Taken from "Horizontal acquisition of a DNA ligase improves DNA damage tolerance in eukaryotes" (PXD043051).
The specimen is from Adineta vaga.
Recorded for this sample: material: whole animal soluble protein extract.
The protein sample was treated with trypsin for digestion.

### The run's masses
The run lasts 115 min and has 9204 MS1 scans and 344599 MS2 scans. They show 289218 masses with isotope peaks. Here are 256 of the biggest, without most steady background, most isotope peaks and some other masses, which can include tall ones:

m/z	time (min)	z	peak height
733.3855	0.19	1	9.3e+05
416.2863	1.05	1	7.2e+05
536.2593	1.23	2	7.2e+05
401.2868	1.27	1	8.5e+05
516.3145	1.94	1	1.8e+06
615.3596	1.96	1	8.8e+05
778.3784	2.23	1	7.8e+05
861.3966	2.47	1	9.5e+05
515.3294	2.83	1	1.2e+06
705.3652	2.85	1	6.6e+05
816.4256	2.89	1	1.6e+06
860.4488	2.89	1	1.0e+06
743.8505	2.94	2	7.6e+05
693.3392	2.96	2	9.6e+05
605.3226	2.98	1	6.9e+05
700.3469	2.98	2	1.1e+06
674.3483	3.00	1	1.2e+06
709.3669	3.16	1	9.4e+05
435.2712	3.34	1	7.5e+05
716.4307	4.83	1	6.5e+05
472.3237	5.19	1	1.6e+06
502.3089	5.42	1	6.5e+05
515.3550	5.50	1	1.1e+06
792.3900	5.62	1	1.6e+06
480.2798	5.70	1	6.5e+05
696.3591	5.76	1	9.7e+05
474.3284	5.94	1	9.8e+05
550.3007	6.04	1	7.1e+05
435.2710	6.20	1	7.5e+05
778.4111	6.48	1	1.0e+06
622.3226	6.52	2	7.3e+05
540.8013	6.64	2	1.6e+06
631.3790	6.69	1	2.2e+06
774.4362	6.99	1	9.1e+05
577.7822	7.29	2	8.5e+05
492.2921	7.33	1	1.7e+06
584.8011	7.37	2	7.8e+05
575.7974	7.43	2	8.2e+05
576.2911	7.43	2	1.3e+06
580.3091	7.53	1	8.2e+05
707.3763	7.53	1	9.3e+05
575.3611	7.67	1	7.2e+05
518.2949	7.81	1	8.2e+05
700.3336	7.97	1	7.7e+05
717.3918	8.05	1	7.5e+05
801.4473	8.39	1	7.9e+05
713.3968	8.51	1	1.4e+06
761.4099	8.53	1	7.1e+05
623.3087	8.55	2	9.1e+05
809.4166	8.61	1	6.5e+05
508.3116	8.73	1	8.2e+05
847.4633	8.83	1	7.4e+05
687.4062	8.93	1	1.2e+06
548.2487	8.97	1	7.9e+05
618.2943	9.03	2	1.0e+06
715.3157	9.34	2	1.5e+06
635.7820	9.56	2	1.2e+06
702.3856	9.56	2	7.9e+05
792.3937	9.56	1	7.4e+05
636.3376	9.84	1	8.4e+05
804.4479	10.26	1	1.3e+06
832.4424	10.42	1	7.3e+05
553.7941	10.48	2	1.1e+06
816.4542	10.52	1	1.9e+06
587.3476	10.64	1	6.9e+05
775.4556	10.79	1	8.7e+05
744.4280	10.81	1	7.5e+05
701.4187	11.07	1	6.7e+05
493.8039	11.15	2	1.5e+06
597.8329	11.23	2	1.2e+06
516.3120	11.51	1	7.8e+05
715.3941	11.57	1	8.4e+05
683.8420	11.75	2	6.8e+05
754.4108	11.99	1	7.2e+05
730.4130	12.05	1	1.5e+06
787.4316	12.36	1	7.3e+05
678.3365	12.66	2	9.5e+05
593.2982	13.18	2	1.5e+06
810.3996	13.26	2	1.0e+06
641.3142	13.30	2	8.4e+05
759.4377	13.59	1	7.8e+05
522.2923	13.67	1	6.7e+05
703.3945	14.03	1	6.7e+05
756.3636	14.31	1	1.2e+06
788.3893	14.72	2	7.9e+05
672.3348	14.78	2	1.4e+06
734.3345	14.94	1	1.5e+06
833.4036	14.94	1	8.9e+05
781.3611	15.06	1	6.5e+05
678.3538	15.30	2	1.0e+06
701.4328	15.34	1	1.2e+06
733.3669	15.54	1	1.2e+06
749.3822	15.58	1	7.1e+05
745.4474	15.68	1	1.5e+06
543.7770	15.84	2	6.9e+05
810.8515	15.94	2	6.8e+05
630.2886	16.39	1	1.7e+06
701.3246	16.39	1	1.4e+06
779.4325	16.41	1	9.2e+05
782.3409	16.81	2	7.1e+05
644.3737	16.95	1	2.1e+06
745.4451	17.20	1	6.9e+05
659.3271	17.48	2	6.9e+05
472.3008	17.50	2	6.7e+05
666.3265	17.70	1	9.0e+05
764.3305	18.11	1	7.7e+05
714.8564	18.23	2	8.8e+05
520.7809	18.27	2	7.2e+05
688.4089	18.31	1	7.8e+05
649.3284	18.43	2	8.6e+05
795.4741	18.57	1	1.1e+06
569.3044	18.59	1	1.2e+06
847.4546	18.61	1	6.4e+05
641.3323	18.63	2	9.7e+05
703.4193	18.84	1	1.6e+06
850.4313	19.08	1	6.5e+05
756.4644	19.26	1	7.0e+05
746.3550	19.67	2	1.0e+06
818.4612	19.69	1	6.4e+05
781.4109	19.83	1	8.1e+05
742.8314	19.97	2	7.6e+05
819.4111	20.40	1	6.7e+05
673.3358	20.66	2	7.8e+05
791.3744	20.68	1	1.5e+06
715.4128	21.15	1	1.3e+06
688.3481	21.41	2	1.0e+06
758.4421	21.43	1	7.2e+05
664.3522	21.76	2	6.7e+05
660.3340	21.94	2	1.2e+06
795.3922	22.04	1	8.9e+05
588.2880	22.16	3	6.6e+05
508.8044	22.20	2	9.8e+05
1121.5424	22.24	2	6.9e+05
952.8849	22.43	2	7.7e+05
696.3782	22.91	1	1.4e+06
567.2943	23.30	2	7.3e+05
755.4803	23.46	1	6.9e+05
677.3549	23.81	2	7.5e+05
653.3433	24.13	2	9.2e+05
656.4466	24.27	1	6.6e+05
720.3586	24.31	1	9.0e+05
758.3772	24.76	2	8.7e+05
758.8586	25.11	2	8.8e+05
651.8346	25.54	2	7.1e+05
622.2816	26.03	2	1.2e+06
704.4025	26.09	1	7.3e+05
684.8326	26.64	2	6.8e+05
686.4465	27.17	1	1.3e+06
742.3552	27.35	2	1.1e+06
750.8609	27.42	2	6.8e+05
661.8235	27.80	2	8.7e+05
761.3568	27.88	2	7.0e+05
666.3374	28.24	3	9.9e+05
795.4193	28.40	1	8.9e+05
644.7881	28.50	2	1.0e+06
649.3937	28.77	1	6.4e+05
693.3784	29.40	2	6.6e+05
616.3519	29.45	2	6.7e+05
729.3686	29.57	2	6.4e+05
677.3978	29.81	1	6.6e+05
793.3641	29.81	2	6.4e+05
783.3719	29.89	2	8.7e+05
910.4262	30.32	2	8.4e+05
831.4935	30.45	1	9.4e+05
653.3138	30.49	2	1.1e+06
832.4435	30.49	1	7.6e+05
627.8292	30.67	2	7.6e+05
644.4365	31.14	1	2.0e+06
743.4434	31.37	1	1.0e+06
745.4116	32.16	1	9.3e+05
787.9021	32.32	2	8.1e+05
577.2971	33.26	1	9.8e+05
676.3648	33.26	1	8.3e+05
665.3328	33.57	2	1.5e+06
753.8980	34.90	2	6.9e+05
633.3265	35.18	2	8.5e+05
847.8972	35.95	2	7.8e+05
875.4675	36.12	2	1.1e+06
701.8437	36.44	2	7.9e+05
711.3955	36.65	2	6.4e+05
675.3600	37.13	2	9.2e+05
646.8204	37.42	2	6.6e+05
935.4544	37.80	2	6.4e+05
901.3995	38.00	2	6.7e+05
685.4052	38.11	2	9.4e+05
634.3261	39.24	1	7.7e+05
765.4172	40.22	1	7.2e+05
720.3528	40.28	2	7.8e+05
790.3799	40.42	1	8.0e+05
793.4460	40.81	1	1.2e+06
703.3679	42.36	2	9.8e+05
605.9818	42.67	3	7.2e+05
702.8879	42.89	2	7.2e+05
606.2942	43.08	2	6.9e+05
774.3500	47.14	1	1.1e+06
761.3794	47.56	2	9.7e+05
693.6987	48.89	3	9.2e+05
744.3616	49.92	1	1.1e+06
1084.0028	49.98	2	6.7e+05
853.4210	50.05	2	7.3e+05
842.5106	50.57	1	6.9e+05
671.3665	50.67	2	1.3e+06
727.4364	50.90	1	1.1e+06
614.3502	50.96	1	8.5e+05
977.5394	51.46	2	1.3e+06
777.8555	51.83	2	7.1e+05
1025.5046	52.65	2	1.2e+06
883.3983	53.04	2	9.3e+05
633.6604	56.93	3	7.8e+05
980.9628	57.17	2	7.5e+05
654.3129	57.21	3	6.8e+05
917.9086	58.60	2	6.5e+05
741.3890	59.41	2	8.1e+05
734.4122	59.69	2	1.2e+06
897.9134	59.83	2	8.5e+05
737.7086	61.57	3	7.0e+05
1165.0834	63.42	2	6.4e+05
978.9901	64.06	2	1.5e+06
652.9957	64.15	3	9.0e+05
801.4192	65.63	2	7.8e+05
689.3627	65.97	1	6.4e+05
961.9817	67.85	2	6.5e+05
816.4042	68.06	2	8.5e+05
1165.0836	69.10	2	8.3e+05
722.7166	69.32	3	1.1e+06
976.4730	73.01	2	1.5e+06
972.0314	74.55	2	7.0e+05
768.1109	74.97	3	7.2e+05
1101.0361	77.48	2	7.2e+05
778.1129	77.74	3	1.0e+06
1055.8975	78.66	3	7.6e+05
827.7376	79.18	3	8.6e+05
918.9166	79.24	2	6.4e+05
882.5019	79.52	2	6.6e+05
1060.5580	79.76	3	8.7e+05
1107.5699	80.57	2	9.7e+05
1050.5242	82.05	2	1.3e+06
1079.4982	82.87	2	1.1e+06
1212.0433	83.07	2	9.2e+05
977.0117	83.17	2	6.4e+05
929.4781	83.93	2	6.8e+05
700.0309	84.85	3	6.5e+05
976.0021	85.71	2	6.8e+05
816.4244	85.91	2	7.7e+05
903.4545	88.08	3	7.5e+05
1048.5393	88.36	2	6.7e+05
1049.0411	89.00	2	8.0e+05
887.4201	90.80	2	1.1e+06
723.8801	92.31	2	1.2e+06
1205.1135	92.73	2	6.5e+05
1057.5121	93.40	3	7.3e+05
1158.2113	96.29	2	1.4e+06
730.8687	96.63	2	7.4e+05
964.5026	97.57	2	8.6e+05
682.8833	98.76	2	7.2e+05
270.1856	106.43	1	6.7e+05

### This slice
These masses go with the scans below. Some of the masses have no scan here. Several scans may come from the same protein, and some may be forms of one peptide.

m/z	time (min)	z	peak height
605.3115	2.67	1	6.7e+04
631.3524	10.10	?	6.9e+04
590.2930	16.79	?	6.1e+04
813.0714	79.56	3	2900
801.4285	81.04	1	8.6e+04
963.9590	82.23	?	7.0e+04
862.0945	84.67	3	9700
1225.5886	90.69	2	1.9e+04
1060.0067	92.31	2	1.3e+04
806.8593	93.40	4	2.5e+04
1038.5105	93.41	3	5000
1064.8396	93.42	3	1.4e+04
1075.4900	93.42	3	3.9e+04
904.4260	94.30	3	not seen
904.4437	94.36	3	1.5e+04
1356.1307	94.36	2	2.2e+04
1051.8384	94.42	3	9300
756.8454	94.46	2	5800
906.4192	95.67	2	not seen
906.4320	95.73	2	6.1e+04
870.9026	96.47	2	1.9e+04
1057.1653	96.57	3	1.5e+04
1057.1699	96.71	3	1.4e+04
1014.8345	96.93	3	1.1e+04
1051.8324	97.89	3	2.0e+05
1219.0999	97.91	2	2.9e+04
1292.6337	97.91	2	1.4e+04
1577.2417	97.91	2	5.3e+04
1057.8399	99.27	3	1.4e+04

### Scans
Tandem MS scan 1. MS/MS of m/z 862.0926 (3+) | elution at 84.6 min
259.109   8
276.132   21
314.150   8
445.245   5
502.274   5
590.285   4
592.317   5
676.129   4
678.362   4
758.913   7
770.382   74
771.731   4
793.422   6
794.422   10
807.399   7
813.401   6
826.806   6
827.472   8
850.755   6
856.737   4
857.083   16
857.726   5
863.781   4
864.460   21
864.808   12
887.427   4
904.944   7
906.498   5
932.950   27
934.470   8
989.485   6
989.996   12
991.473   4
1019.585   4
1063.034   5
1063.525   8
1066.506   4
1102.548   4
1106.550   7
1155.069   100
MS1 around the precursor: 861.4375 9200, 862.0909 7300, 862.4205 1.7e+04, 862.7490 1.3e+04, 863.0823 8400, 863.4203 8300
Match: FQPSFLGMEVAGIHETTFNSIMK, probability 0.90
Marked peaks: y21(2+) at 1155.069 | y21(3+) at 770.382 | y17(2+) at 932.950 | b2 at 276.132 | b2-NH3 at 259.109 | y20(2+) at 1106.550 | y18(2+) at 989.485 | b15-H2O(2+) at 813.401 | y19(2+) at 1063.034 | internal-PSFL at 445.245 | y5 at 592.317

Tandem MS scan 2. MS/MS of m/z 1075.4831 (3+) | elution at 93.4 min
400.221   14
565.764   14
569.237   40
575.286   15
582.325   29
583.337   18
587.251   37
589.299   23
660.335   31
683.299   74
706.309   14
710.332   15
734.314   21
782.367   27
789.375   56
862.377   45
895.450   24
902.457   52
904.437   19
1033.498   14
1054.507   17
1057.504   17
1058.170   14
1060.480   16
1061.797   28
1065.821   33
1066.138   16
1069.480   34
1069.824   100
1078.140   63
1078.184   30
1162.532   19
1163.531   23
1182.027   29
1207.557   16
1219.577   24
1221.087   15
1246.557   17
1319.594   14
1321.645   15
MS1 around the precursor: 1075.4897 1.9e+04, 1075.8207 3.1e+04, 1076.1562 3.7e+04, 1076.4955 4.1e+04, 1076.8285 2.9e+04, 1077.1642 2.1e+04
Match: C(cam)PESLFQPSFLGM(ox)EVAGIHETTFNSIMK plus a calcium ion in place of two protons (+37.947 Da), site not determined, probability 0.30; else C(cam)PESLFQP(ox)SFLGMEVAGIHETTFNSIMK plus a calcium ion in place of two protons (+37.947 Da), site not determined, probability 0.05
Marked peaks, taking the likeliest candidate: precursor-NH3(3+) at 1069.824 | b7 at 862.377 | b5-H2O at 569.237 | b5 at 587.251 | precursor-H2O(3+) at 1069.480 | y21(2+) at 1182.027 | b6 at 734.314 | y10 at 1207.557 | y5-NH3 at 575.286 | y23(2+) at 1319.594

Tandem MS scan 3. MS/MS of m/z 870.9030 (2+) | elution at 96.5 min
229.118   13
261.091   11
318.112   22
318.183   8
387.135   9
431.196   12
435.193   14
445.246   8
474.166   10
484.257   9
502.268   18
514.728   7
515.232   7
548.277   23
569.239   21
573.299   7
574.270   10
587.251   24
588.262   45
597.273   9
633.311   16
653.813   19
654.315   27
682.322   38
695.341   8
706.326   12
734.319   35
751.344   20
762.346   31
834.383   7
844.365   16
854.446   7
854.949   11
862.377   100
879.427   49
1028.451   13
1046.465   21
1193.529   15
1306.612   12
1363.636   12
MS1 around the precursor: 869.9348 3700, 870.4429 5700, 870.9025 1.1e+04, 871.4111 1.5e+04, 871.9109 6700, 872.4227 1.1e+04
Match: C(cam)PESLFQPSFLGMEV, probability 0.98
Marked peaks: b7 at 862.377 | y8 at 879.427 | b6 at 734.319 | b5 at 587.251 | y5 at 548.277 | internal-GME at 318.112 | b5-H2O at 569.239 | b9 at 1046.465 | internal-PSFLG at 502.268 | internal-PSFLGM at 633.311 | b7-H2O at 844.365 | b10 at 1193.529 | y4 at 435.193 | b9-H2O at 1028.451 | y2-H2O at 229.118 | b12 at 1363.636 | b11 at 1306.612 | a6 at 706.326 | internal-LGME at 431.196 | internal-ME at 261.091 | b4 at 474.166 | b3 at 387.135 | y6 at 695.341 | internal-FLG at 318.183 | internal-PSFL at 445.246 | a7 at 834.383

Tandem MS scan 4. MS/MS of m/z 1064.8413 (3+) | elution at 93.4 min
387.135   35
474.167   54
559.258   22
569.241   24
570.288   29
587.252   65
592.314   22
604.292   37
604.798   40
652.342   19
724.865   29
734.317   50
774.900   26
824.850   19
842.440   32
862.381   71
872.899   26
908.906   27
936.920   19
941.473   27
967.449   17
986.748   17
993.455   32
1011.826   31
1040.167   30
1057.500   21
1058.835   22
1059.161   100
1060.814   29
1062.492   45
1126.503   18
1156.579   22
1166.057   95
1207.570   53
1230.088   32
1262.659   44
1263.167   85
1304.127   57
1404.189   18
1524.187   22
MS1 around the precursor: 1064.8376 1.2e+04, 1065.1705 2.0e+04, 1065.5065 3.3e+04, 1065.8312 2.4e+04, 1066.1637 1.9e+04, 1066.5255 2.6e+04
Match: C(cam)PESLFQPSFLGMEVAGIHETTFNSIMK, carrying a sodium ion in place of a proton (+21.982 Da) at an undetermined site, probability 0.40
Marked peaks: precursor-NH3(3+) at 1059.161 | y21(2+) at 1166.057 | b7 at 862.381 | b5 at 587.252 | b4 at 474.167 | y10 at 1207.570 | b6 at 734.317 | y10(2+) iso1 at 604.798 | y10(2+) at 604.292 | b3 at 387.135 | y22(2+) at 1230.088 | y13(2+) at 724.865 | y8 at 941.473 | b5-H2O at 569.241 | a5 at 559.258 | y5 at 592.314 | precursor-H2O(3+) at 1058.835 | b20(2+) at 1126.503

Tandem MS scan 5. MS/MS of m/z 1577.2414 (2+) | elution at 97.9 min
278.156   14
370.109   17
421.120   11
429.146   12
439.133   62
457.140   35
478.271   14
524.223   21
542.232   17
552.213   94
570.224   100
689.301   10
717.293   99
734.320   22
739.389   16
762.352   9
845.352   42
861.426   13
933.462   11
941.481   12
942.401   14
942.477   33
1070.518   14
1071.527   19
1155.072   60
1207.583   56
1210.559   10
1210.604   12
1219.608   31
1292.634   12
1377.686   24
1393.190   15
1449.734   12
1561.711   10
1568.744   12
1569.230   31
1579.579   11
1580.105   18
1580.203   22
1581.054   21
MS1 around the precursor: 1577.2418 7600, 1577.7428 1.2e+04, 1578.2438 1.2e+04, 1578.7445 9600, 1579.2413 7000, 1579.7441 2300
Match: C(pyrocam)PESLFQPSFLGMEVAGIHETTFNSIMK, probability 0.40
Marked peaks: b5 at 570.224 | b6 at 717.293 | b5-H2O at 552.213 | b4-H2O at 439.133 | y21(2+) at 1155.072 | y10 at 1207.583 | b7 at 845.352 | b4 at 457.140 | y12 at 1377.686 | a5 at 542.232 | b3 at 370.109 | y6 at 739.389 | y4 at 478.271 | y2 at 278.156 | b8 at 942.401 | y9 at 1070.518 | y8 at 941.481 | precursor-NH3(2+) at 1568.744 | y23(2+) at 1292.634 | a4 at 429.146 | a6 at 689.301

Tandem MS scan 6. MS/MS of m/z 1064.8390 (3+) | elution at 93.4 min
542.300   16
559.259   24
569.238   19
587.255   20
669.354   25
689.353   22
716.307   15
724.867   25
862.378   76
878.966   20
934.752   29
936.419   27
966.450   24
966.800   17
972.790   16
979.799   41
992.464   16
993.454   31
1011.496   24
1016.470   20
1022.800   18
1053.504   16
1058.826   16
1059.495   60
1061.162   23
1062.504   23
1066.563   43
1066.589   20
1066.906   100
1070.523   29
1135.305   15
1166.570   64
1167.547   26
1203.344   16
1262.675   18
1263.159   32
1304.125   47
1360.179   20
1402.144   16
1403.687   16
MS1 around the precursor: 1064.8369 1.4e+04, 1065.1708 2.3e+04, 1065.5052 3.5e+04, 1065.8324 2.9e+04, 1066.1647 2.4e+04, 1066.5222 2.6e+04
Match: C(cam)PESLFQPSFLGMEVAGIHETTFNSIMK with a sodium ion in place of a proton (+21.982 Da); the site is not settled, probability 0.40
Marked peaks: b7 at 862.378 | y9 at 1070.523 | y13(2+) at 724.867 | a5 at 559.259 | y27(3+) at 1011.496 | y12(2+) at 689.353 | y24(2+) at 1360.179 | b5 at 587.255 | b5-H2O at 569.238 | precursor-H2O(3+) at 1058.826 | y9-NH3 at 1053.504 | y25(2+) at 1403.687 | b6-H2O at 716.307

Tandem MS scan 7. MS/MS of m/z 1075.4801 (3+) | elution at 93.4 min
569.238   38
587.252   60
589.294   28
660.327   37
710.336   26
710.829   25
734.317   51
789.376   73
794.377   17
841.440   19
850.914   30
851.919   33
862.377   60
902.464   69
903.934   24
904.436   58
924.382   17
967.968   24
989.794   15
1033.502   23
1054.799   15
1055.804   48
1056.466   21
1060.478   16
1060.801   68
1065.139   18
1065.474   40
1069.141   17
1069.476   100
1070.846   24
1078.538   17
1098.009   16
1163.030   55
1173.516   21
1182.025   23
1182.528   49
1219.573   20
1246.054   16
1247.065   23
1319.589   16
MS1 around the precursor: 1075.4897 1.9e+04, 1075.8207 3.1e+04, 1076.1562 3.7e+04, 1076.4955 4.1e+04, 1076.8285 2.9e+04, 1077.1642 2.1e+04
Match: C(cam)PESLFQPSFLGM(ox)EVAGIHETTFNSIMK + a calcium ion in place of two protons (+37.947 Da) (site open), probability 0.20; else C(cam)PESLFQPSFLGMEVAGIHETTFNSIM(ox)K and a calcium ion in place of two protons (+37.947 Da), position not fixed by the fragments, probability 0.10; else C(cam)PESLFQP(ox)SFLGMEVAGIHETTFNSIMK and a calcium ion in place of two protons (+37.947 Da), position not fixed by the fragments, probability 0.05
Marked peaks, taking the likeliest candidate: precursor-H2O(3+) at 1069.476 | b5 at 587.252 | b7 at 862.377 | b6 at 734.317 | y21(2+) iso1 at 1182.528 | b5-H2O at 569.238 | y21(2+) at 1182.025 | y21-NH3(2+) at 1173.516 | y22(2+) at 1246.054 | y23(2+) at 1319.589

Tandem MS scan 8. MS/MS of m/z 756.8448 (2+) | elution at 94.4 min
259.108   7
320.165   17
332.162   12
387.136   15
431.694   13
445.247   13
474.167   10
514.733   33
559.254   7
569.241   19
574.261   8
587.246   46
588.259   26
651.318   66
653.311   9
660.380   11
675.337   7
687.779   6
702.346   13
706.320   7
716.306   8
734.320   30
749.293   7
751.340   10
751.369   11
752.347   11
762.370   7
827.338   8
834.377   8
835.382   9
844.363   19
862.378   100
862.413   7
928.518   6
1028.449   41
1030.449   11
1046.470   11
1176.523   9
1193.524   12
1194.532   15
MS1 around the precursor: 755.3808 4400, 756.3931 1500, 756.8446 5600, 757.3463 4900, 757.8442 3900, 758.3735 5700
Relative to scan 3, the neutral mass is about 228.12 Da lighter. Shared peaks include that scan's b3, b4, b5, b6, b7, b9 and b10. Shifted by that mass: scan 3's y5 to 320.165 (y3 here), y8 to 651.318 (y6 here).
Match: C(cam)PESLFQPSFLGM, probability 0.99
Marked peaks: b7 at 862.378 | y6 at 651.318 | b5 at 587.246 | b9-H2O at 1028.449 | b6 at 734.320 | b5-H2O at 569.241 | b7-H2O at 844.363 | y3 at 320.165 | b10 iso1 at 1194.532 | b3 at 387.136 | internal-PSFL at 445.247 | internal-PESLFQ at 702.346 | b10 at 1193.524 | internal-PSF at 332.162 | b9 at 1046.470 | b4 at 474.167 | b6-H2O at 716.306 | a6 at 706.320 | a5 at 559.254

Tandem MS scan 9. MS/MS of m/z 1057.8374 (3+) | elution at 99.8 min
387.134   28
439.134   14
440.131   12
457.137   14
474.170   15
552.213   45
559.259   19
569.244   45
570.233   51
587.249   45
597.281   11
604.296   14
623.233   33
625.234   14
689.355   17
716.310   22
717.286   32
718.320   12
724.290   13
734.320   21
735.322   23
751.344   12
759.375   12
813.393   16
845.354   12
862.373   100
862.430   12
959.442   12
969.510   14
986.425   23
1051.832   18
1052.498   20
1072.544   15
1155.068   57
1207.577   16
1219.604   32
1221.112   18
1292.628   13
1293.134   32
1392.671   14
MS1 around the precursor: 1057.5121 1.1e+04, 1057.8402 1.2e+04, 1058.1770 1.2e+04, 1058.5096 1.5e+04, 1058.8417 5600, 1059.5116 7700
Match: C(cam)PESLFQPSFLGMEVAGIHETTFNSIMK via the M+1 peak, probability 0.80; else C(cam)PESLFQ(deam)PSFLGMEVAGIHETTFNSIMK, probability 0.05
Marked peaks, taking the likeliest candidate: b7 at 862.373 | y21(2+) at 1155.068 | b5-H2O at 569.244 | b5 at 587.249 | y23(2+) iso1 at 1293.134 | b3 at 387.134 | b6 iso1 at 735.322 | b6-H2O at 716.310 | b6 at 734.320 | y9-H2O at 1052.498 | a5 at 559.259 | precursor-NH3(3+) at 1051.832 | y12(2+) at 689.355 | y10 at 1207.577 | b4 at 474.170 | y10(2+) at 604.296 | y25(2+) at 1392.671 | y23(2+) at 1292.628 | b7-NH3 at 845.354 | b8 at 959.442

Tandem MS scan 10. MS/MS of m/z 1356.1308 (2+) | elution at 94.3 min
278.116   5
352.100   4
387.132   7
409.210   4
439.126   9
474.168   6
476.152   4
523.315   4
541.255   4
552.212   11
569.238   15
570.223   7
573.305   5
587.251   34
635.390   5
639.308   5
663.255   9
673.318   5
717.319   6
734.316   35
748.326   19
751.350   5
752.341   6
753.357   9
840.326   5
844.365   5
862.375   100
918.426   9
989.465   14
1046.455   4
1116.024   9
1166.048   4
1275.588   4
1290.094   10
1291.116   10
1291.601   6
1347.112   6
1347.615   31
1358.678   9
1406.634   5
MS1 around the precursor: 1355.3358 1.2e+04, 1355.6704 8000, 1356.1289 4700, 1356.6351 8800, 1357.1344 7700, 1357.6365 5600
Relative to scan 3, the neutral mass is about 970.46 Da heavier. Recurring here: that scan's b3, b4, b5, b6, b7 and b9.
Match: C(cam)PESLFQPSFLGMEVAGIHETTFN, probability 0.90
Marked peaks: b7 at 862.375 | b6 at 734.316 | b5 at 587.251 | precursor-NH3(2+) at 1347.615 | y6 at 748.326 | b5-H2O at 569.238 | y9 at 989.465 | b23(2+) at 1290.094 | y8 at 918.426 | b3 at 387.132 | b4 at 474.168 | precursor-H2O(2+) at 1347.112 | b7-H2O at 844.365 | y14-NH3(2+) at 751.350 | b9 at 1046.455 | b21(2+) at 1166.048

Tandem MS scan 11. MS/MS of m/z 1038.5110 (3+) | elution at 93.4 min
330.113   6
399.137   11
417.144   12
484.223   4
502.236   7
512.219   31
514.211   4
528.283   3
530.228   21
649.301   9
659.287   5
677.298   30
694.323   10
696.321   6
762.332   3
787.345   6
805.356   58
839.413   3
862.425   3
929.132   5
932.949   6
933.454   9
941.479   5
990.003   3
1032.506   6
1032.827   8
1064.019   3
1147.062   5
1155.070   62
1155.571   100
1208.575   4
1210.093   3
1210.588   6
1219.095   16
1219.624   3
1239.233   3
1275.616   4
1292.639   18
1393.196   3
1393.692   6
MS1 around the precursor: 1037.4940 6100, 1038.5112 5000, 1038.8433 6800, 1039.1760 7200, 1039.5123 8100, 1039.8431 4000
Match: CPESLFQPSFLGMEVAGIHETTFNSIMK, probability 0.90
Marked peaks: y21(2+) iso1 at 1155.571 | y21(2+) at 1155.070 | b7 at 805.356 | b5-H2O at 512.219 | b6 at 677.298 | b5 at 530.228 | y23(2+) at 1292.639 | y22(2+) at 1219.095 | b4 at 417.144 | b4-H2O at 399.137 | a6 at 649.301 | y17(2+) iso1 at 933.454 | precursor-NH3(3+) at 1032.827 | a5 at 502.236 | b7-H2O at 787.345 | y22-NH3(2+) at 1210.588 | b3 at 330.113 | y17(2+) at 932.949 | precursor-H2O(3+) at 1032.506 | b6-H2O at 659.287 | y8 at 941.479 | y22-H2O(2+) at 1210.093

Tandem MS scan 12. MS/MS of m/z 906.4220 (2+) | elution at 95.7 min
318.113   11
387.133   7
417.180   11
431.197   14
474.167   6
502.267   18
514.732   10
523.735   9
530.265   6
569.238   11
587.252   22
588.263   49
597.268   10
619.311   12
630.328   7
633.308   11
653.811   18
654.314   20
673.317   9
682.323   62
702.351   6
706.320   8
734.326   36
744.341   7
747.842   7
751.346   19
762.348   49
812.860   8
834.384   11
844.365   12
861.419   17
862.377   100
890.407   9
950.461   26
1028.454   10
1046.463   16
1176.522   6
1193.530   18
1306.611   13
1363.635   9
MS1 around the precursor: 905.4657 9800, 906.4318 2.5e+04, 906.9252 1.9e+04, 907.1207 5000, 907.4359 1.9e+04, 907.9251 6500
Compared with scan 3, the neutral mass is about 71.04 Da heavier. Recurring here: scan 3's b3, b4, b5, b7, b9, b10, b11 and b12. Shifted by that mass: that scan's y5 to 619.311 (y6 here), y8 to 950.461 (y9 here).
Match: C(cam)PESLFQPSFLGMEVA, probability 0.99
Marked peaks: b7 at 862.377 | y9 at 950.461 | b5 at 587.252 | internal-PSFLG at 502.267 | b10 at 1193.530 | b9 at 1046.463 | y4-H2O at 431.197 | b11 at 1306.611 | b7-H2O at 844.365 | y6 at 619.311 | internal-GME at 318.113 | internal-PSFLGM at 633.308 | b5-H2O at 569.238 | a7 at 834.384 | internal-GMEV at 417.180 | b9-H2O at 1028.454 | b12 at 1363.635 | b3 at 387.133 | b4 at 474.167

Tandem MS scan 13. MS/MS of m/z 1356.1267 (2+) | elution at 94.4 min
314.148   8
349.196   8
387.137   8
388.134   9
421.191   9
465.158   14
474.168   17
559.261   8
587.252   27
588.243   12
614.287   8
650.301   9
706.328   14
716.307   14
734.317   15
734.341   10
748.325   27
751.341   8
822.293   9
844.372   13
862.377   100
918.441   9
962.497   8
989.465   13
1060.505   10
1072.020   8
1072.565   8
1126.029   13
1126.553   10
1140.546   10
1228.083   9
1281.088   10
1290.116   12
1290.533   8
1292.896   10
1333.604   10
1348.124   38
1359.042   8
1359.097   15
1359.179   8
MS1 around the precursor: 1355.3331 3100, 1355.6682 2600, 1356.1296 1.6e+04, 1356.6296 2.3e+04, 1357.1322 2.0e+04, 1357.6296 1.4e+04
The same precursor as scan 10 and at about the same time. Shared peaks include scan 10's b4, b5, b6, b7, b23(2+), y6, y8 and y9.
Match: C(cam)PESLFQPSFLGMEVAGIHETTFN, probability 0.90
Marked peaks: b7 at 862.377 | b5 at 587.252 | y6 at 748.325 | b4 at 474.168 | b6 at 734.317 | b6-H2O at 716.307 | a6 at 706.328 | y9 at 989.465 | b7-H2O at 844.372 | b23(2+) at 1290.116 | b23-H2O(2+) at 1281.088 | y8 at 918.441 | b3 at 387.137 | y14-NH3(2+) at 751.341 | a5 at 559.261

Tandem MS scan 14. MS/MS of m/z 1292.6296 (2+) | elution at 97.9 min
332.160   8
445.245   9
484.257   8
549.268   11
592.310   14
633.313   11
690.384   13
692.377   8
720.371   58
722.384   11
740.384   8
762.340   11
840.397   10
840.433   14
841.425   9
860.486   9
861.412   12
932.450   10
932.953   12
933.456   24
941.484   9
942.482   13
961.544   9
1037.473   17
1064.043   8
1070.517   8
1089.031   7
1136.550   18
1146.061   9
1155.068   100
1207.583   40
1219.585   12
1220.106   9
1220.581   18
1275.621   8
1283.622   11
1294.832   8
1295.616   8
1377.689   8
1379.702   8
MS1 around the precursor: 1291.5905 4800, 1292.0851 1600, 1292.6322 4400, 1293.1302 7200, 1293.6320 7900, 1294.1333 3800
Same neutral mass as scan 1, at another charge, but 13 min later. Shared peaks include that scan's y5, y17(2+) and y21(2+).
Match: FQPSFLGMEVAGIHETTFNSIMK, probability 0.99
Marked peaks: y21(2+) at 1155.068 | b6 at 720.371 | b11 at 1207.583 | y17(2+) iso1 at 933.456 | b10 at 1136.550 | b9 at 1037.473 | y5 at 592.310 | y7 at 840.433 | y17(2+) at 932.953 | b22(2+) at 1219.585 | precursor-H2O(2+) at 1283.622 | y21-H2O(2+) at 1146.061 | y8 at 941.484 | internal-PSFL at 445.245 | a6 at 692.377 | b13 at 1377.689 | internal-PSF at 332.160 | y9 at 1070.517

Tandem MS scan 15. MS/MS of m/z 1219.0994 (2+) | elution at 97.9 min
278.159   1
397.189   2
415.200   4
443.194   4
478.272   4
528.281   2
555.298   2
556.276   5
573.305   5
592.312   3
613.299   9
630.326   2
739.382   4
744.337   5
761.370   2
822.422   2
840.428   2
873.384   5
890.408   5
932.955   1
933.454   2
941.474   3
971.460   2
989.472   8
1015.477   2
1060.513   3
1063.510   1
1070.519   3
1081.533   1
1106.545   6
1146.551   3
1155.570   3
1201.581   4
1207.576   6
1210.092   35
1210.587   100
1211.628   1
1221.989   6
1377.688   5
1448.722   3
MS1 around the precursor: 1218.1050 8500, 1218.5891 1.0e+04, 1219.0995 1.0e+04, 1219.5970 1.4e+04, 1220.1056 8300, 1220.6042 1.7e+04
Compared with scan 14, this peptide measures about 147.06 Da lighter. Recurring here: scan 14's y5, y7, y8, y9 and y17(2+). Moved by the same mass: scan 14's b6 to 573.305 (b5 here), b9 to 890.408 (b8 here), b10 to 989.472 (b9 here), b11 to 1060.513 (b10 here).
Match: QPSFLGMEVAGIHETTFNSIMK, probability 0.99
Marked peaks: precursor-NH3(2+) at 1210.587 | precursor-H2O(2+) at 1210.092 | b6-NH3 at 613.299 | b9 at 989.472 | y20(2+) at 1106.545 | y10 at 1207.576 | b5-NH3 at 556.276 | b8 at 890.408 | b7-NH3 at 744.337 | b5 at 573.305 | b8-NH3 at 873.384 | y12 at 1377.688 | y4 at 478.272 | y6 at 739.382 | b4-NH3 at 443.194 | y21-NH3(2+) at 1146.551 | y8 at 941.474 | b10 at 1060.513 | y9 at 1070.519 | y5 at 592.312 | y13 at 1448.722 | b6 at 630.326 | b5-H2O at 555.298 | b7 at 761.370 | b19-NH3(2+) at 1015.477 | y7 at 840.428 | y17(2+) iso1 at 933.454 | b9-H2O at 971.460 | y7-H2O at 822.422 | y17(2+) at 932.955 | y2 at 278.159

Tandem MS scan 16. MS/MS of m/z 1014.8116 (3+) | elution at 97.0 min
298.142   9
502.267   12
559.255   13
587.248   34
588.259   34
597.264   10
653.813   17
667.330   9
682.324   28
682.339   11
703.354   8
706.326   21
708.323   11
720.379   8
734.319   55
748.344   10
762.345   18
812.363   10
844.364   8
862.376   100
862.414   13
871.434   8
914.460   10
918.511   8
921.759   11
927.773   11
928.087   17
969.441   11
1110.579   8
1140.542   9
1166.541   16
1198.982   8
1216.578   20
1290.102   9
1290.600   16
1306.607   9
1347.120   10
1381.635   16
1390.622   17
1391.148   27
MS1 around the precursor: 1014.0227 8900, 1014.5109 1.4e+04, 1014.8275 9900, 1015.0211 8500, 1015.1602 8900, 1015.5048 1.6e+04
Relative to scan 10, the neutral mass is about 331.17 Da heavier. Shared peaks include scan 10's b5, b6, b7 and b23(2+).
Match: C(cam)PESLFQPSFLGMEVAGIHETTFNSIM, probability 0.90
Marked peaks: b7 at 862.376 | b6 at 734.319 | b5 at 587.248 | a6 at 706.326 | b22(2+) at 1216.578 | b25(2+) at 1390.622 | b25-H2O(2+) at 1381.635 | b23(2+) iso1 at 1290.600 | a5 at 559.255 | internal-PSFLG at 502.267 | b24(2+) at 1347.120 | b11 at 1306.607 | b23(2+) at 1290.102 | b7-H2O at 844.364

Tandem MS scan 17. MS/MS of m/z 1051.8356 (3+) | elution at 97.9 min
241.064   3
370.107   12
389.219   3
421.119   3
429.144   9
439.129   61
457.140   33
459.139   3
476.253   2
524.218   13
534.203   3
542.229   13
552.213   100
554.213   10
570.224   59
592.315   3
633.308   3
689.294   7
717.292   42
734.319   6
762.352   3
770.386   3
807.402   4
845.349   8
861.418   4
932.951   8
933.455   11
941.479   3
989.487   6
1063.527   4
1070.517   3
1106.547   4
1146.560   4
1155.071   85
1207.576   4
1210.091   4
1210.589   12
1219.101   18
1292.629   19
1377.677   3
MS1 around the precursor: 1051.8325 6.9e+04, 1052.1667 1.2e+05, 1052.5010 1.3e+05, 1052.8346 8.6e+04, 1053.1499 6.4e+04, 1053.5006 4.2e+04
Against scan 11, the neutral mass is about 39.97 Da heavier. Shared peaks include that scan's y8, y17(2+), y21(2+), y22(2+) and y23(2+). Moved by the same mass: scan 11's b7 to 845.349.
Match: C(pyrocam)PESLFQPSFLGMEVAGIHETTFNSIMK, probability 0.75
Marked peaks: b5-H2O at 552.213 | y21(2+) at 1155.071 | b4-H2O at 439.129 | b5 at 570.224 | b6 at 717.292 | b4 at 457.140 | y23(2+) at 1292.629 | y22(2+) at 1219.101 | a5 at 542.229 | y22-NH3(2+) at 1210.589 | b3 at 370.107 | y17(2+) iso1 at 933.455 | a4 at 429.144 | b7 at 845.349 | y17(2+) at 932.951 | a6 at 689.294 | y18(2+) at 989.487 | y10 at 1207.576 | y22-H2O(2+) at 1210.091 | y20(2+) at 1106.547 | y21-NH3(2+) at 1146.560 | internal-LFQ at 389.219 | b2 at 241.064 | y8 at 941.479 | y5 at 592.315 | y12 at 1377.677 | internal-PSFLGM at 633.308 | y9 at 1070.517 | internal-SLFQ at 476.253

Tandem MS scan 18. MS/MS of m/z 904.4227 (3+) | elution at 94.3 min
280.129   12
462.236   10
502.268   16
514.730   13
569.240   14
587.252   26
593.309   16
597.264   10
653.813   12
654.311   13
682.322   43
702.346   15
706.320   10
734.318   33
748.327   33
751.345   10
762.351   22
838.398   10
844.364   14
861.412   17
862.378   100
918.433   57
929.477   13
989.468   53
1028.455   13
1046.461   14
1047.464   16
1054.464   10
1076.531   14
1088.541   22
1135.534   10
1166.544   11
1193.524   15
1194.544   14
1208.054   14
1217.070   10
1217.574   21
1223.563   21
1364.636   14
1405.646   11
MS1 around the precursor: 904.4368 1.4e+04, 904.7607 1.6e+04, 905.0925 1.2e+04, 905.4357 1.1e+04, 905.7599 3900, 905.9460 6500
Same neutral mass as scan 10, in a different charge state and at about the same time. Recurring here: that scan's b5, b6, b7, b9, y6, y8 and y9.
Match: C(cam)PESLFQPSFLGMEVAGIHETTFN, probability 0.99
Marked peaks: b7 at 862.378 | y8 at 918.433 | y9 at 989.468 | y6 at 748.327 | b6 at 734.318 | b5 at 587.252 | y10 at 1088.541 | y11 at 1217.574 | y7 at 861.412 | internal-PSFLG at 502.268 | b9 iso1 at 1047.464 | internal-PESLFQ at 702.346 | b10 at 1193.524 | b22-NH3(2+) at 1208.054 | b5-H2O at 569.240 | b9 at 1046.461 | b7-H2O at 844.364 | b9-H2O at 1028.455 | y2 at 280.129 | y13 at 1405.646 | a6 at 706.320

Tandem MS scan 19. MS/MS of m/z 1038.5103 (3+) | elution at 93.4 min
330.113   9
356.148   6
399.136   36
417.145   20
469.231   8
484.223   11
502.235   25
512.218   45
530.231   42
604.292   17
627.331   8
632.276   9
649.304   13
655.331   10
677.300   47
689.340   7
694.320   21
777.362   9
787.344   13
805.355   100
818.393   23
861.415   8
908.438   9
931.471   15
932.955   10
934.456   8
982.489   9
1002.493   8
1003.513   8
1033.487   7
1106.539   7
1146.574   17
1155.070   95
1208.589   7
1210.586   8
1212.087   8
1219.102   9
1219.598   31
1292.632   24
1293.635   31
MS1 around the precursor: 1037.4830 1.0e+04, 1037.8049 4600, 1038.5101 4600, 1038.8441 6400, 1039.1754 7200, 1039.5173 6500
The same precursor as scan 11 and at about the same time. Recurring here: that scan's b4, b5, b6, b7, y17(2+), y21(2+), y22(2+) and y23(2+).
Match: CPESLFQPSFLGMEVAGIHETTFNSIMK, probability 0.90
Marked peaks: b7 at 805.355 | y21(2+) at 1155.070 | b6 at 677.300 | b5-H2O at 512.218 | b5 at 530.231 | b4-H2O at 399.136 | a5 at 502.235 | y23(2+) at 1292.632 | b4 at 417.145 | y21-NH3(2+) at 1146.574 | y10(2+) at 604.292 | a6 at 649.304 | b7-H2O at 787.344 | y17(2+) at 932.955 | y22(2+) at 1219.102 | a7 at 777.362 | b3 at 330.113 | y22-NH3(2+) at 1210.586 | y12(2+) at 689.340 | y20(2+) at 1106.539

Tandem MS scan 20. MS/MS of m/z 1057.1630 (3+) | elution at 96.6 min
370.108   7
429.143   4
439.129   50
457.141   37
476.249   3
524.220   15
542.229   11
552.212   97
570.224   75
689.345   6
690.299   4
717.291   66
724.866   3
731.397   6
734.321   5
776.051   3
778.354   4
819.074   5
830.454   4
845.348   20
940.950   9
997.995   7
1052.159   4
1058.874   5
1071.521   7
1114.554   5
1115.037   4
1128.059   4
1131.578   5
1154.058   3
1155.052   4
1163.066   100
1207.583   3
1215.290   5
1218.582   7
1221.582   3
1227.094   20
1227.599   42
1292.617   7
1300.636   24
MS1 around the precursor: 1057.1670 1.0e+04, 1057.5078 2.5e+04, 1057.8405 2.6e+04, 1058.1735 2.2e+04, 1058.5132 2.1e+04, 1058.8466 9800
Match: C(pyrocam)PESLFQPSFLGM(ox)EVAGIHETTFNSIMK, probability 0.35
Marked peaks: y21(2+) at 1163.066 | b5-H2O at 552.212 | b5 at 570.224 | b6 at 717.291 | b4-H2O at 439.129 | y22(2+) iso1 at 1227.599 | b4 at 457.141 | y23(2+) at 1300.636 | y22(2+) at 1227.094 | b7 at 845.348 | a5 at 542.229 | y17(2+) at 940.950 | b3 at 370.108 | y22-NH3(2+) at 1218.582 | y12(2+) at 689.345 | y20(2+) at 1114.554 | a4 at 429.143 | y13(2+) at 724.866 | internal-SLFQ at 476.249 | y21-H2O(2+) at 1154.058 | y10 at 1207.583

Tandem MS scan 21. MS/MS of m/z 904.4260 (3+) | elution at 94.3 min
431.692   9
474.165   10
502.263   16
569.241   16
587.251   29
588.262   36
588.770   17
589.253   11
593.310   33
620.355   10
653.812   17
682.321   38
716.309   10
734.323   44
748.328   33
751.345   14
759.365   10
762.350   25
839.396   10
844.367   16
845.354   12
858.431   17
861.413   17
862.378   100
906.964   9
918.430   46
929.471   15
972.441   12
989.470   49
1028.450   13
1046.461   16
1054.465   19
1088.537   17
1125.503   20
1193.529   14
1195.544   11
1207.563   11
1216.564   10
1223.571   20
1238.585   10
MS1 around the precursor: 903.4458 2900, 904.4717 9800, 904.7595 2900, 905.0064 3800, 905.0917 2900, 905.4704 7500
The same neutral mass as scan 10, at another charge and at about the same time. The peaks in common include that scan's b4, b5, b6, b7, b9, y6, y8 and y9.
Match: C(cam)PESLFQPSFLGMEVAGIHETTFN, probability 0.99
Marked peaks: b7 at 862.378 | y9 at 989.470 | y8 at 918.430 | b6 at 734.323 | y6 at 748.328 | b5 at 587.251 | y10 at 1088.537 | y7 at 861.413 | b9 at 1046.461 | internal-PSFLG at 502.263 | b7-H2O at 844.367 | b5-H2O at 569.241 | y14-NH3(2+) at 751.345 | b10 at 1193.529 | b9-H2O at 1028.450 | b7-NH3 at 845.354 | y9-NH3 at 972.441 | b22-H2O(2+) at 1207.563 | b6-H2O at 716.309 | b4 at 474.165 | b22(2+) at 1216.564

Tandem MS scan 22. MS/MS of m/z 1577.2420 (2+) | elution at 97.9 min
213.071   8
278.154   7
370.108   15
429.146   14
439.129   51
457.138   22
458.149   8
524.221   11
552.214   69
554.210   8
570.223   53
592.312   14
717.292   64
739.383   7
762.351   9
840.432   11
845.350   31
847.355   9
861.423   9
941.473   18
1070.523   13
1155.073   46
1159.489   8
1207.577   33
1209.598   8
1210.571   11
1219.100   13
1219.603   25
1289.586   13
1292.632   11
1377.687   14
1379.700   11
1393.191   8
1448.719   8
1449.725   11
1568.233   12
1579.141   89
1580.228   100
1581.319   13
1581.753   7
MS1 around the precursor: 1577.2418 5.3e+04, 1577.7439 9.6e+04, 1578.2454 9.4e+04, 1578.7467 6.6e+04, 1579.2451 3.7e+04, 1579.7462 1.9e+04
Compared with scan 11, this peptide measures about 39.96 Da heavier. The peaks in common include scan 11's y8, y21(2+), y22(2+) and y23(2+).
Match: C(pyrocam)PESLFQPSFLGMEVAGIHETTFNSIMK, probability 0.70
Marked peaks: b5-H2O at 552.214 | b6 at 717.292 | b5 at 570.223 | b4-H2O at 439.129 | y21(2+) at 1155.073 | y10 at 1207.577 | b7 at 845.350 | y22(2+) iso1 at 1219.603 | b4 at 457.138 | y8 at 941.473 | b3 at 370.108 | a4 at 429.146 | y12 at 1377.687 | y5 at 592.312 | b11 at 1289.586 | y22(2+) at 1219.100 | y9 at 1070.523 | precursor-H2O(2+) at 1568.233 | y7 at 840.432 | y13 iso1 at 1449.725 | y23(2+) at 1292.632 | a2 at 213.071 | b10-NH3 at 1159.489 | y13 at 1448.719 | y2 at 278.154 | y6 at 739.383

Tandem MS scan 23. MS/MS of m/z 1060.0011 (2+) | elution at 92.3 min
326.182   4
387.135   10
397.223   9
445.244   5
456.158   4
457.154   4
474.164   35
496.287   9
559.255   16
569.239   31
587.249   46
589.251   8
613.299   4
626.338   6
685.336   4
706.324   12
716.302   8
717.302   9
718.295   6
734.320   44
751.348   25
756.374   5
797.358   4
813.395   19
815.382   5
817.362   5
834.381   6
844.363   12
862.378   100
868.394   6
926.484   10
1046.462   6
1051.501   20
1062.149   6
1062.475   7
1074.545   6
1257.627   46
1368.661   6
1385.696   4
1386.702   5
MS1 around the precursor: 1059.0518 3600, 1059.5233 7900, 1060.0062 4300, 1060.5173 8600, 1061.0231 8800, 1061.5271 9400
Against scan 12, the neutral mass is about 307.16 Da heavier. Shared peaks include that scan's b3, b4, b5, b7 and b9. Moved by the same mass: scan 12's y6 to 926.484 (y9 here), y9 to 1257.627 (y12 here).
Match: C(cam)PESLFQPSFLGMEVAGIH, probability 0.99
Marked peaks: b7 at 862.378 | y12 at 1257.627 | b5 at 587.249 | b6 at 734.320 | b4 at 474.164 | b5-H2O at 569.239 | precursor-NH3(2+) at 1051.501 | y8 at 813.395 | a5 at 559.255 | a6 at 706.324 | b7-H2O at 844.363 | b3 at 387.135 | y9 at 926.484 | y4 at 397.223 | y5 at 496.287 | b6-H2O at 716.302 | a7 at 834.381 | y13-NH3 at 1368.661 | b9 at 1046.462 | y7 at 756.374 | y13 iso1 at 1386.702 | internal-PSFL at 445.244 | y13 at 1385.696 | b4-H2O at 456.158 | y3 at 326.182

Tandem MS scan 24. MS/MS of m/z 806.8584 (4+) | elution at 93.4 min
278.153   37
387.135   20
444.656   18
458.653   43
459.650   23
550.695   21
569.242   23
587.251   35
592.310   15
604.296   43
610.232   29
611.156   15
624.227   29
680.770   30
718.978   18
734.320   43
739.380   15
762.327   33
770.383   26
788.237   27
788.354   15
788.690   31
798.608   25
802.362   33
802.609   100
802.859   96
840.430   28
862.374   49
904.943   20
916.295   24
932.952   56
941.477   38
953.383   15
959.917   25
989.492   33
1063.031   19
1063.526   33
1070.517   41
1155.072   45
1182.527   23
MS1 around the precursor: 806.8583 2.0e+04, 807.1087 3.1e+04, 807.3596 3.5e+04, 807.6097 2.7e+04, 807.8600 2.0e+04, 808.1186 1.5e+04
Match: C(cam)PESLFQPSFLGM(ox)EVAGIHETTFNSIMK with a calcium ion in place of two protons (+37.947 Da); the site is not settled, probability 0.35
Marked peaks: precursor-NH3(4+) at 802.609 | precursor-NH3(4+) iso1 at 802.859 | b7 at 862.374 | y10(2+) at 604.296 | b6 at 734.320 | y9 at 1070.517 | y8 at 941.477 | y2 at 278.153 | b5 at 587.251 | precursor-H2O(4+) at 802.362 | y21(3+) iso1 at 788.690 | y7 at 840.430 | y17(2+) at 959.917 | b5-H2O at 569.242 | b3 at 387.135 | y6 at 739.380 | y21(3+) at 788.354 | y5 at 592.310

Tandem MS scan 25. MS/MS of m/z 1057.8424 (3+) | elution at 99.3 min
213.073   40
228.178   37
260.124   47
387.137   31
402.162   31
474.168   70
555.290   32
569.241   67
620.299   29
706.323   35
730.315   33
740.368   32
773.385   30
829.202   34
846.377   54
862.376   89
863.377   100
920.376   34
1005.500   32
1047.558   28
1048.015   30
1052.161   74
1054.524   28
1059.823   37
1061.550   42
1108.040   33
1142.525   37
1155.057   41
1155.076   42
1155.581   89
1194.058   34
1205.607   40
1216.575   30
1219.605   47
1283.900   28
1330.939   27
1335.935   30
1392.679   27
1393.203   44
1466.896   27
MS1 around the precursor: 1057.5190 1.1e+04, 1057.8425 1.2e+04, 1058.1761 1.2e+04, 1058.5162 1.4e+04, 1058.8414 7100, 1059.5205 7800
Match: C(cam)PESLFQPSFLGMEVAGIHETTFN(deam)SIMK, probability 0.40; else C(cam)PESLFQPSFLGMEVAGIHETTFNSIMK via the M+1 peak, probability 0.10
Marked peaks, taking the likeliest candidate: y21(2+) at 1155.581 | b7 at 862.376 | precursor-NH3(3+) at 1052.161 | b4 at 474.168 | b5-H2O at 569.241 | y22(2+) at 1219.605 | y25(2+) at 1393.203 | y6 at 740.368 | b3 at 387.137 | b22(2+) at 1216.575 | y19-H2O(2+) at 1054.524

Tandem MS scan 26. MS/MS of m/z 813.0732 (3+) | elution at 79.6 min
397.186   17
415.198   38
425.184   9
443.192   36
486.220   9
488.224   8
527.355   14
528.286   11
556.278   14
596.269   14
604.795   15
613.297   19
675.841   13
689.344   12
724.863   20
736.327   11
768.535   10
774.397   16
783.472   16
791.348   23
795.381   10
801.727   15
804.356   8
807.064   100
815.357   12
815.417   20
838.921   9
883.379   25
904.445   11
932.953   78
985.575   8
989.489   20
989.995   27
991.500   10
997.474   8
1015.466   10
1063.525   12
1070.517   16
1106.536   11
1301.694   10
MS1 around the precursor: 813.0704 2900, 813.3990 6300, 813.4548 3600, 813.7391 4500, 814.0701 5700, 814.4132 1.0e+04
The same neutral mass as scan 15, in a different charge state, but 18 min earlier. Recurring here: that scan's b9, y9, y17(2+) and y20(2+).
Match: QPSFLGMEVAGIHETTFNSIMK, probability 0.90
Marked peaks: precursor-H2O(3+) at 807.064 | y17(2+) at 932.953 | b4-NH3 at 443.192 | b9 at 989.489 | y13(2+) at 724.863 | b6-NH3 at 613.297 | y14(2+) at 774.397 | y9 at 1070.517 | b5-NH3 at 556.278 | b13-NH3(2+) at 675.841 | y12(2+) at 689.344 | y16(2+) at 904.445 | y20(2+) at 1106.536 | b19-NH3(2+) at 1015.466 | y15(2+) at 838.921

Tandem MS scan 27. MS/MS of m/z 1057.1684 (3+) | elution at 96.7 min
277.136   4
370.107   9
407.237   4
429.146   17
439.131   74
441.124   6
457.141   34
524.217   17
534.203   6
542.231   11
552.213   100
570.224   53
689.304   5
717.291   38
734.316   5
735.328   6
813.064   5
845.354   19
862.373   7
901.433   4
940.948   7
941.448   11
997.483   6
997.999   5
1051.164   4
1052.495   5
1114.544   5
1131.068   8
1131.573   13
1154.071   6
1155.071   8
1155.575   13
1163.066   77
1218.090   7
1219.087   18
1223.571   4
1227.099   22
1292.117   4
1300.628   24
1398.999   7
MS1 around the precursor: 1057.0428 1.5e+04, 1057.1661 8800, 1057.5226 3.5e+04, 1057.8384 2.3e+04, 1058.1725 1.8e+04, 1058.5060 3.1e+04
Match: C(pyrocam)PESLFQPSFLGMEVAGIHETTFNSIM(ox)K, probability 0.30; else C(pyrocam)PESLFQPSFLGMEVAGIH(ox)ETTFNSIMK, probability 0.05
Marked peaks, taking the likeliest candidate: b5-H2O at 552.213 | y21(2+) at 1163.066 | b4-H2O at 439.131 | b5 at 570.224 | b6 at 717.291 | b4 at 457.141 | y23(2+) at 1300.628 | y22(2+) at 1227.099 | b7 at 845.354 | a4 at 429.146 | y21-CH4SO(2+) iso1 at 1131.573 | a5 at 542.231 | y17(2+) iso1 at 941.448 | b3 at 370.107 | y21-CH4SO(2+) at 1131.068 | y22-H2O(2+) at 1218.090 | y17(2+) at 940.948 | y21-H2O(2+) at 1154.071 | y18(2+) at 997.483 | y20(2+) at 1114.544 | y3 at 407.237 | y23-NH3(2+) at 1292.117 | y10 at 1223.571 | precursor-H2O(3+) at 1051.164

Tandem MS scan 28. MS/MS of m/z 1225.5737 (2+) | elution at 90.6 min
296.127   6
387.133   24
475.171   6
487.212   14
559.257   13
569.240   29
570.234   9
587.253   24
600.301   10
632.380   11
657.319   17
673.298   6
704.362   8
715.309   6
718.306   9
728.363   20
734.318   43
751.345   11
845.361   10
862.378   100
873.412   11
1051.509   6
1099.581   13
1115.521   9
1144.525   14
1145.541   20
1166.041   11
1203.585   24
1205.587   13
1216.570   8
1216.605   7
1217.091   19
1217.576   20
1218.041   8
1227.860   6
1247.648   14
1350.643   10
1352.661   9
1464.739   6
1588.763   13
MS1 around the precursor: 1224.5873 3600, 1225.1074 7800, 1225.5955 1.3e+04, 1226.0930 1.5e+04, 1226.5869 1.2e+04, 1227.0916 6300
Relative to scan 13, the neutral mass is about 261.11 Da lighter. Recurring here: scan 13's b3, b5, b6 and b7. Shifted by that mass: that scan's y6 to 487.212 (y4 here), y8 to 657.319 (y6 here), y9 to 728.363 (y7 here).
Match: C(cam)PESLFQPSFLGMEVAGIHETT, probability 0.99
Marked peaks: b7 at 862.378 | b6 at 734.318 | b5-H2O at 569.240 | b3 at 387.133 | b5 at 587.253 | y21(2+) at 1145.541 | y7 at 728.363 | y6 at 657.319 | y4 at 487.212 | y11 at 1144.525 | y15 at 1588.763 | a5 at 559.257 | b21(2+) at 1166.041 | b7-NH3 at 845.361 | y5 at 600.301 | b20(2+) at 1115.521 | precursor-H2O(2+) at 1216.570

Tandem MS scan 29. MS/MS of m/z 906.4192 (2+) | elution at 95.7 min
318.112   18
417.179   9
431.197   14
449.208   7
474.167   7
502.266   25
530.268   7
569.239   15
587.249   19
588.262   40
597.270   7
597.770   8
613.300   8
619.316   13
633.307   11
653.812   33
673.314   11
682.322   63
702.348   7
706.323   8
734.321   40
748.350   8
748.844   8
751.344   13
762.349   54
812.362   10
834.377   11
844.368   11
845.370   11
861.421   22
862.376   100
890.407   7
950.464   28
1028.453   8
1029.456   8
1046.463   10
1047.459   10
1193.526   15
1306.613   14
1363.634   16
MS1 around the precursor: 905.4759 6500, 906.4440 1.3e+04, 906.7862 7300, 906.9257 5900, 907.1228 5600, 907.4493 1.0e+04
The same precursor as scan 12 and at about the same time. Recurring here: scan 12's b5, b7, b9, b10, b11, b12, y6 and y9.
Match: C(cam)PESLFQPSFLGMEVA, probability 0.99
Marked peaks: b7 at 862.376 | b6 at 734.321 | y9 at 950.464 | internal-PSFLG at 502.266 | b5 at 587.249 | internal-GME at 318.112 | b12 at 1363.634 | b5-H2O at 569.239 | b10 at 1193.526 | b11 at 1306.613 | y4-H2O at 431.197 | y6 at 619.316 | internal-PSFLGM at 633.307 | b7-H2O iso1 at 845.370 | a7 at 834.377 | b7-H2O at 844.368 | b9 at 1046.463 | b9 iso1 at 1047.459 | internal-GMEV at 417.179 | b9-H2O iso1 at 1029.456 | a6 at 706.323 | b9-H2O at 1028.453 | internal-PESLFQ at 702.348 | y4 at 449.208 | b4 at 474.167

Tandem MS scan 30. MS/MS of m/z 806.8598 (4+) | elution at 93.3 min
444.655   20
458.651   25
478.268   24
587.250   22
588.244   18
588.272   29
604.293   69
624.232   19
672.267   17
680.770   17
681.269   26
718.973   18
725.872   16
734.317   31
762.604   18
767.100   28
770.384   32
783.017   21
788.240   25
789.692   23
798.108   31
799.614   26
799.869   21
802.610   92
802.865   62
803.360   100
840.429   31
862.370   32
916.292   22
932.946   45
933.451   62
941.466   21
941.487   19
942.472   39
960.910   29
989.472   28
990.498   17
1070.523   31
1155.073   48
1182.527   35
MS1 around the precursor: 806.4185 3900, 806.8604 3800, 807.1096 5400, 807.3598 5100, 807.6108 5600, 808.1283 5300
Match: C(cam)PESLFQPSFLGM(ox)EVAGIHETTFNSIMK, carrying a calcium ion in place of two protons (+37.947 Da) at an undetermined site, probability 0.30; else C(cam)PESLFQP(ox)SFLGMEVAGIHETTFNSIMK plus a calcium ion in place of two protons (+37.947 Da), site not determined, probability 0.10
Marked peaks, taking the likeliest candidate: precursor-NH3(4+) at 802.610 | y10(2+) at 604.293 | precursor-NH3(4+) iso1 at 802.865 | b7 at 862.370 | b6 at 734.317 | y9 at 1070.523 | y7 at 840.429 | y4 at 478.268 | b5 at 587.250 | y8 at 941.466

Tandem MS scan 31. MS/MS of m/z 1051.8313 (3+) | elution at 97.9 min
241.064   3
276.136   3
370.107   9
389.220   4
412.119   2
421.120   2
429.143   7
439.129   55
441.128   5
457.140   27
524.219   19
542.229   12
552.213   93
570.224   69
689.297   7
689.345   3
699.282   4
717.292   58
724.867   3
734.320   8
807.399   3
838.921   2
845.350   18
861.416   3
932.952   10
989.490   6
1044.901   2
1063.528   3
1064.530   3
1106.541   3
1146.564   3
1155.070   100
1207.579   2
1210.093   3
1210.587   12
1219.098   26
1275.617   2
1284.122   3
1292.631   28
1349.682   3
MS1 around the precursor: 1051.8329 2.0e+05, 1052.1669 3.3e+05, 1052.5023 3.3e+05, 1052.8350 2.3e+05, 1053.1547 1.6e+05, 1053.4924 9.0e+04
Match: C(pyrocam)PESLFQPSFLGMEVAGIHETTFNSIMK, probability 0.40
Marked peaks: y21(2+) at 1155.070 | b5-H2O at 552.213 | b5 at 570.224 | b6 at 717.292 | b4-H2O at 439.129 | y23(2+) at 1292.631 | b4 at 457.140 | y22(2+) at 1219.098 | b7 at 845.350 | a5 at 542.229 | y22-NH3(2+) at 1210.587 | y17(2+) at 932.952 | b3 at 370.107 | a4 at 429.143 | a6 at 689.297 | y18(2+) at 989.490 | b6-H2O at 699.282 | internal-LFQ at 389.220 | y12(2+) at 689.345 | y21-NH3(2+) at 1146.564 | b2 at 241.064 | y20(2+) at 1106.541 | y23-NH3(2+) at 1284.122 | y22-H2O(2+) at 1210.093 | y13(2+) at 724.867 | internal-FQ at 276.136 | y15(2+) at 838.921 | y10 at 1207.579

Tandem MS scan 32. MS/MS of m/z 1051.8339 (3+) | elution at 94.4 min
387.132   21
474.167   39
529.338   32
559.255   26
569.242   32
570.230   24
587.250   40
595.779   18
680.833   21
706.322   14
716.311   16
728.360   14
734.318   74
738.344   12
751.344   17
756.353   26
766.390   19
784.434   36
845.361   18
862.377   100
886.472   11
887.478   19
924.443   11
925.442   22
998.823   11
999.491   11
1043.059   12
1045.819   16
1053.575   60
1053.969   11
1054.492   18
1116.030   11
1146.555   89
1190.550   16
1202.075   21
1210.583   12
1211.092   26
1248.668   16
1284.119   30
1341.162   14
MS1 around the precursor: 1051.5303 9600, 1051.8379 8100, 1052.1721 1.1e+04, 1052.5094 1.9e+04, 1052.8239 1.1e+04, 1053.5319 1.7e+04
Match: C(cam)PESLFQPSFLGMEVAGIHETTFN(-nh3)SIMK, probability 0.35
Marked peaks: b7 at 862.377 | y21(2+) at 1146.555 | b6 at 734.318 | b5 at 587.250 | b4 at 474.167 | b5-H2O at 569.242 | y23(2+) at 1284.119 | y22(2+) iso1 at 1211.092 | a5 at 559.255 | b3 at 387.132 | y12(2+) at 680.833 | y22-NH3(2+) at 1202.075 | y10(2+) at 595.779 | y10 at 1190.550 | precursor-H2O(3+) at 1045.819 | b6-H2O at 716.311 | a6 at 706.322 | y22(2+) at 1210.583 | y8 at 924.443

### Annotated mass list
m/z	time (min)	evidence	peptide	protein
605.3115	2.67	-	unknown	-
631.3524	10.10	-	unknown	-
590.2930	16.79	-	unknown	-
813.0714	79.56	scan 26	QPSFLGMEVAGIHETTFNSIMK	Actin (A0A814A413)
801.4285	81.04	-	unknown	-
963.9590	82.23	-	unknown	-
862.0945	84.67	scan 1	FQPSFLGMEVAGIHETTFNSIMK	Actin (A0A814A413)
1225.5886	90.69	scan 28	C(cam)PESLFQPSFLGMEVAGIHETT	Actin (A0A814A413)
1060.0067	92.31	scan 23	C(cam)PESLFQPSFLGMEVAGIH	Actin (A0A814A413)
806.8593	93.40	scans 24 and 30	C(cam)PESLFQPSFLGM(ox)EVAGIHETTFNSIMK and a calcium ion in place of two protons (+37.947 Da), position not fixed by the fragments (only a guess)	Actin (A0A814A413), if the peptide is right
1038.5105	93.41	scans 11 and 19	CPESLFQPSFLGMEVAGIHETTFNSIMK	Actin (A0A814A413)
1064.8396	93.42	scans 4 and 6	C(cam)PESLFQPSFLGMEVAGIHETTFNSIMK plus a sodium ion in place of a proton (+21.982 Da), site not determined (only a guess)	Actin (A0A814A413), if the peptide is right
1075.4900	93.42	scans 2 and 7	C(cam)PESLFQPSFLGM(ox)EVAGIHETTFNSIMK with a calcium ion in place of two protons (+37.947 Da) (unlocalised) (only a guess)	Actin (A0A814A413), if the peptide is right
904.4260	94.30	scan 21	C(cam)PESLFQPSFLGMEVAGIHETTFN	Actin (A0A814A413)
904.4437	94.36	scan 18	C(cam)PESLFQPSFLGMEVAGIHETTFN	Actin (A0A814A413)
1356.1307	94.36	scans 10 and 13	C(cam)PESLFQPSFLGMEVAGIHETTFN	Actin (A0A814A413)
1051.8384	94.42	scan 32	C(cam)PESLFQPSFLGMEVAGIHETTFN(-nh3)SIMK (only a guess)	Actin (A0A814A413), if the peptide is right
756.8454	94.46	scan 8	C(cam)PESLFQPSFLGM	Actin (A0A814A413)
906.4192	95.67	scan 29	C(cam)PESLFQPSFLGMEVA	Actin (A0A814A413)
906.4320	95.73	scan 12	C(cam)PESLFQPSFLGMEVA	Actin (A0A814A413)
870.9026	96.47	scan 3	C(cam)PESLFQPSFLGMEV	Actin (A0A814A413)
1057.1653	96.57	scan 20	C(pyrocam)PESLFQPSFLGM(ox)EVAGIHETTFNSIMK (only a guess)	Actin (A0A814A413), if the peptide is right
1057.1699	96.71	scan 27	C(pyrocam)PESLFQPSFLGMEVAGIHETTFNSIM(ox)K (only a guess)	Actin (A0A814A413), if the peptide is right
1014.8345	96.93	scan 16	C(cam)PESLFQPSFLGMEVAGIHETTFNSIM	Actin (A0A814A413)
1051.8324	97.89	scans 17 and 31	C(pyrocam)PESLFQPSFLGMEVAGIHETTFNSIMK (uncertain)	Actin (A0A814A413), if the peptide is right
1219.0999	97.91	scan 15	QPSFLGMEVAGIHETTFNSIMK	Actin (A0A814A413)
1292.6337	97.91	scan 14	FQPSFLGMEVAGIHETTFNSIMK	Actin (A0A814A413)
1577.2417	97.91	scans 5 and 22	C(pyrocam)PESLFQPSFLGMEVAGIHETTFNSIMK (uncertain)	Actin (A0A814A413), if the peptide is right
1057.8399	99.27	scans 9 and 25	C(cam)PESLFQPSFLGMEVAGIHETTFNSIMK via the M+1 peak (uncertain)	Actin (A0A814A413)

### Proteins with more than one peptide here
- Scans 1, 3, 8, 9, 10, 11, 12, 13, 14, 15, 16, 18, 19, 21, 23, 26, 28 and 29: 10 peptides of Actin (EDS130_LOCUS10977, A0A814A413, Adineta ricciae). These scans cover residues 258-285 of its 376 residues. Scans 2, 4, 5, 6, 7, 17, 20, 22, 24, 25, 27, 30, 31 and 32 may belong here too.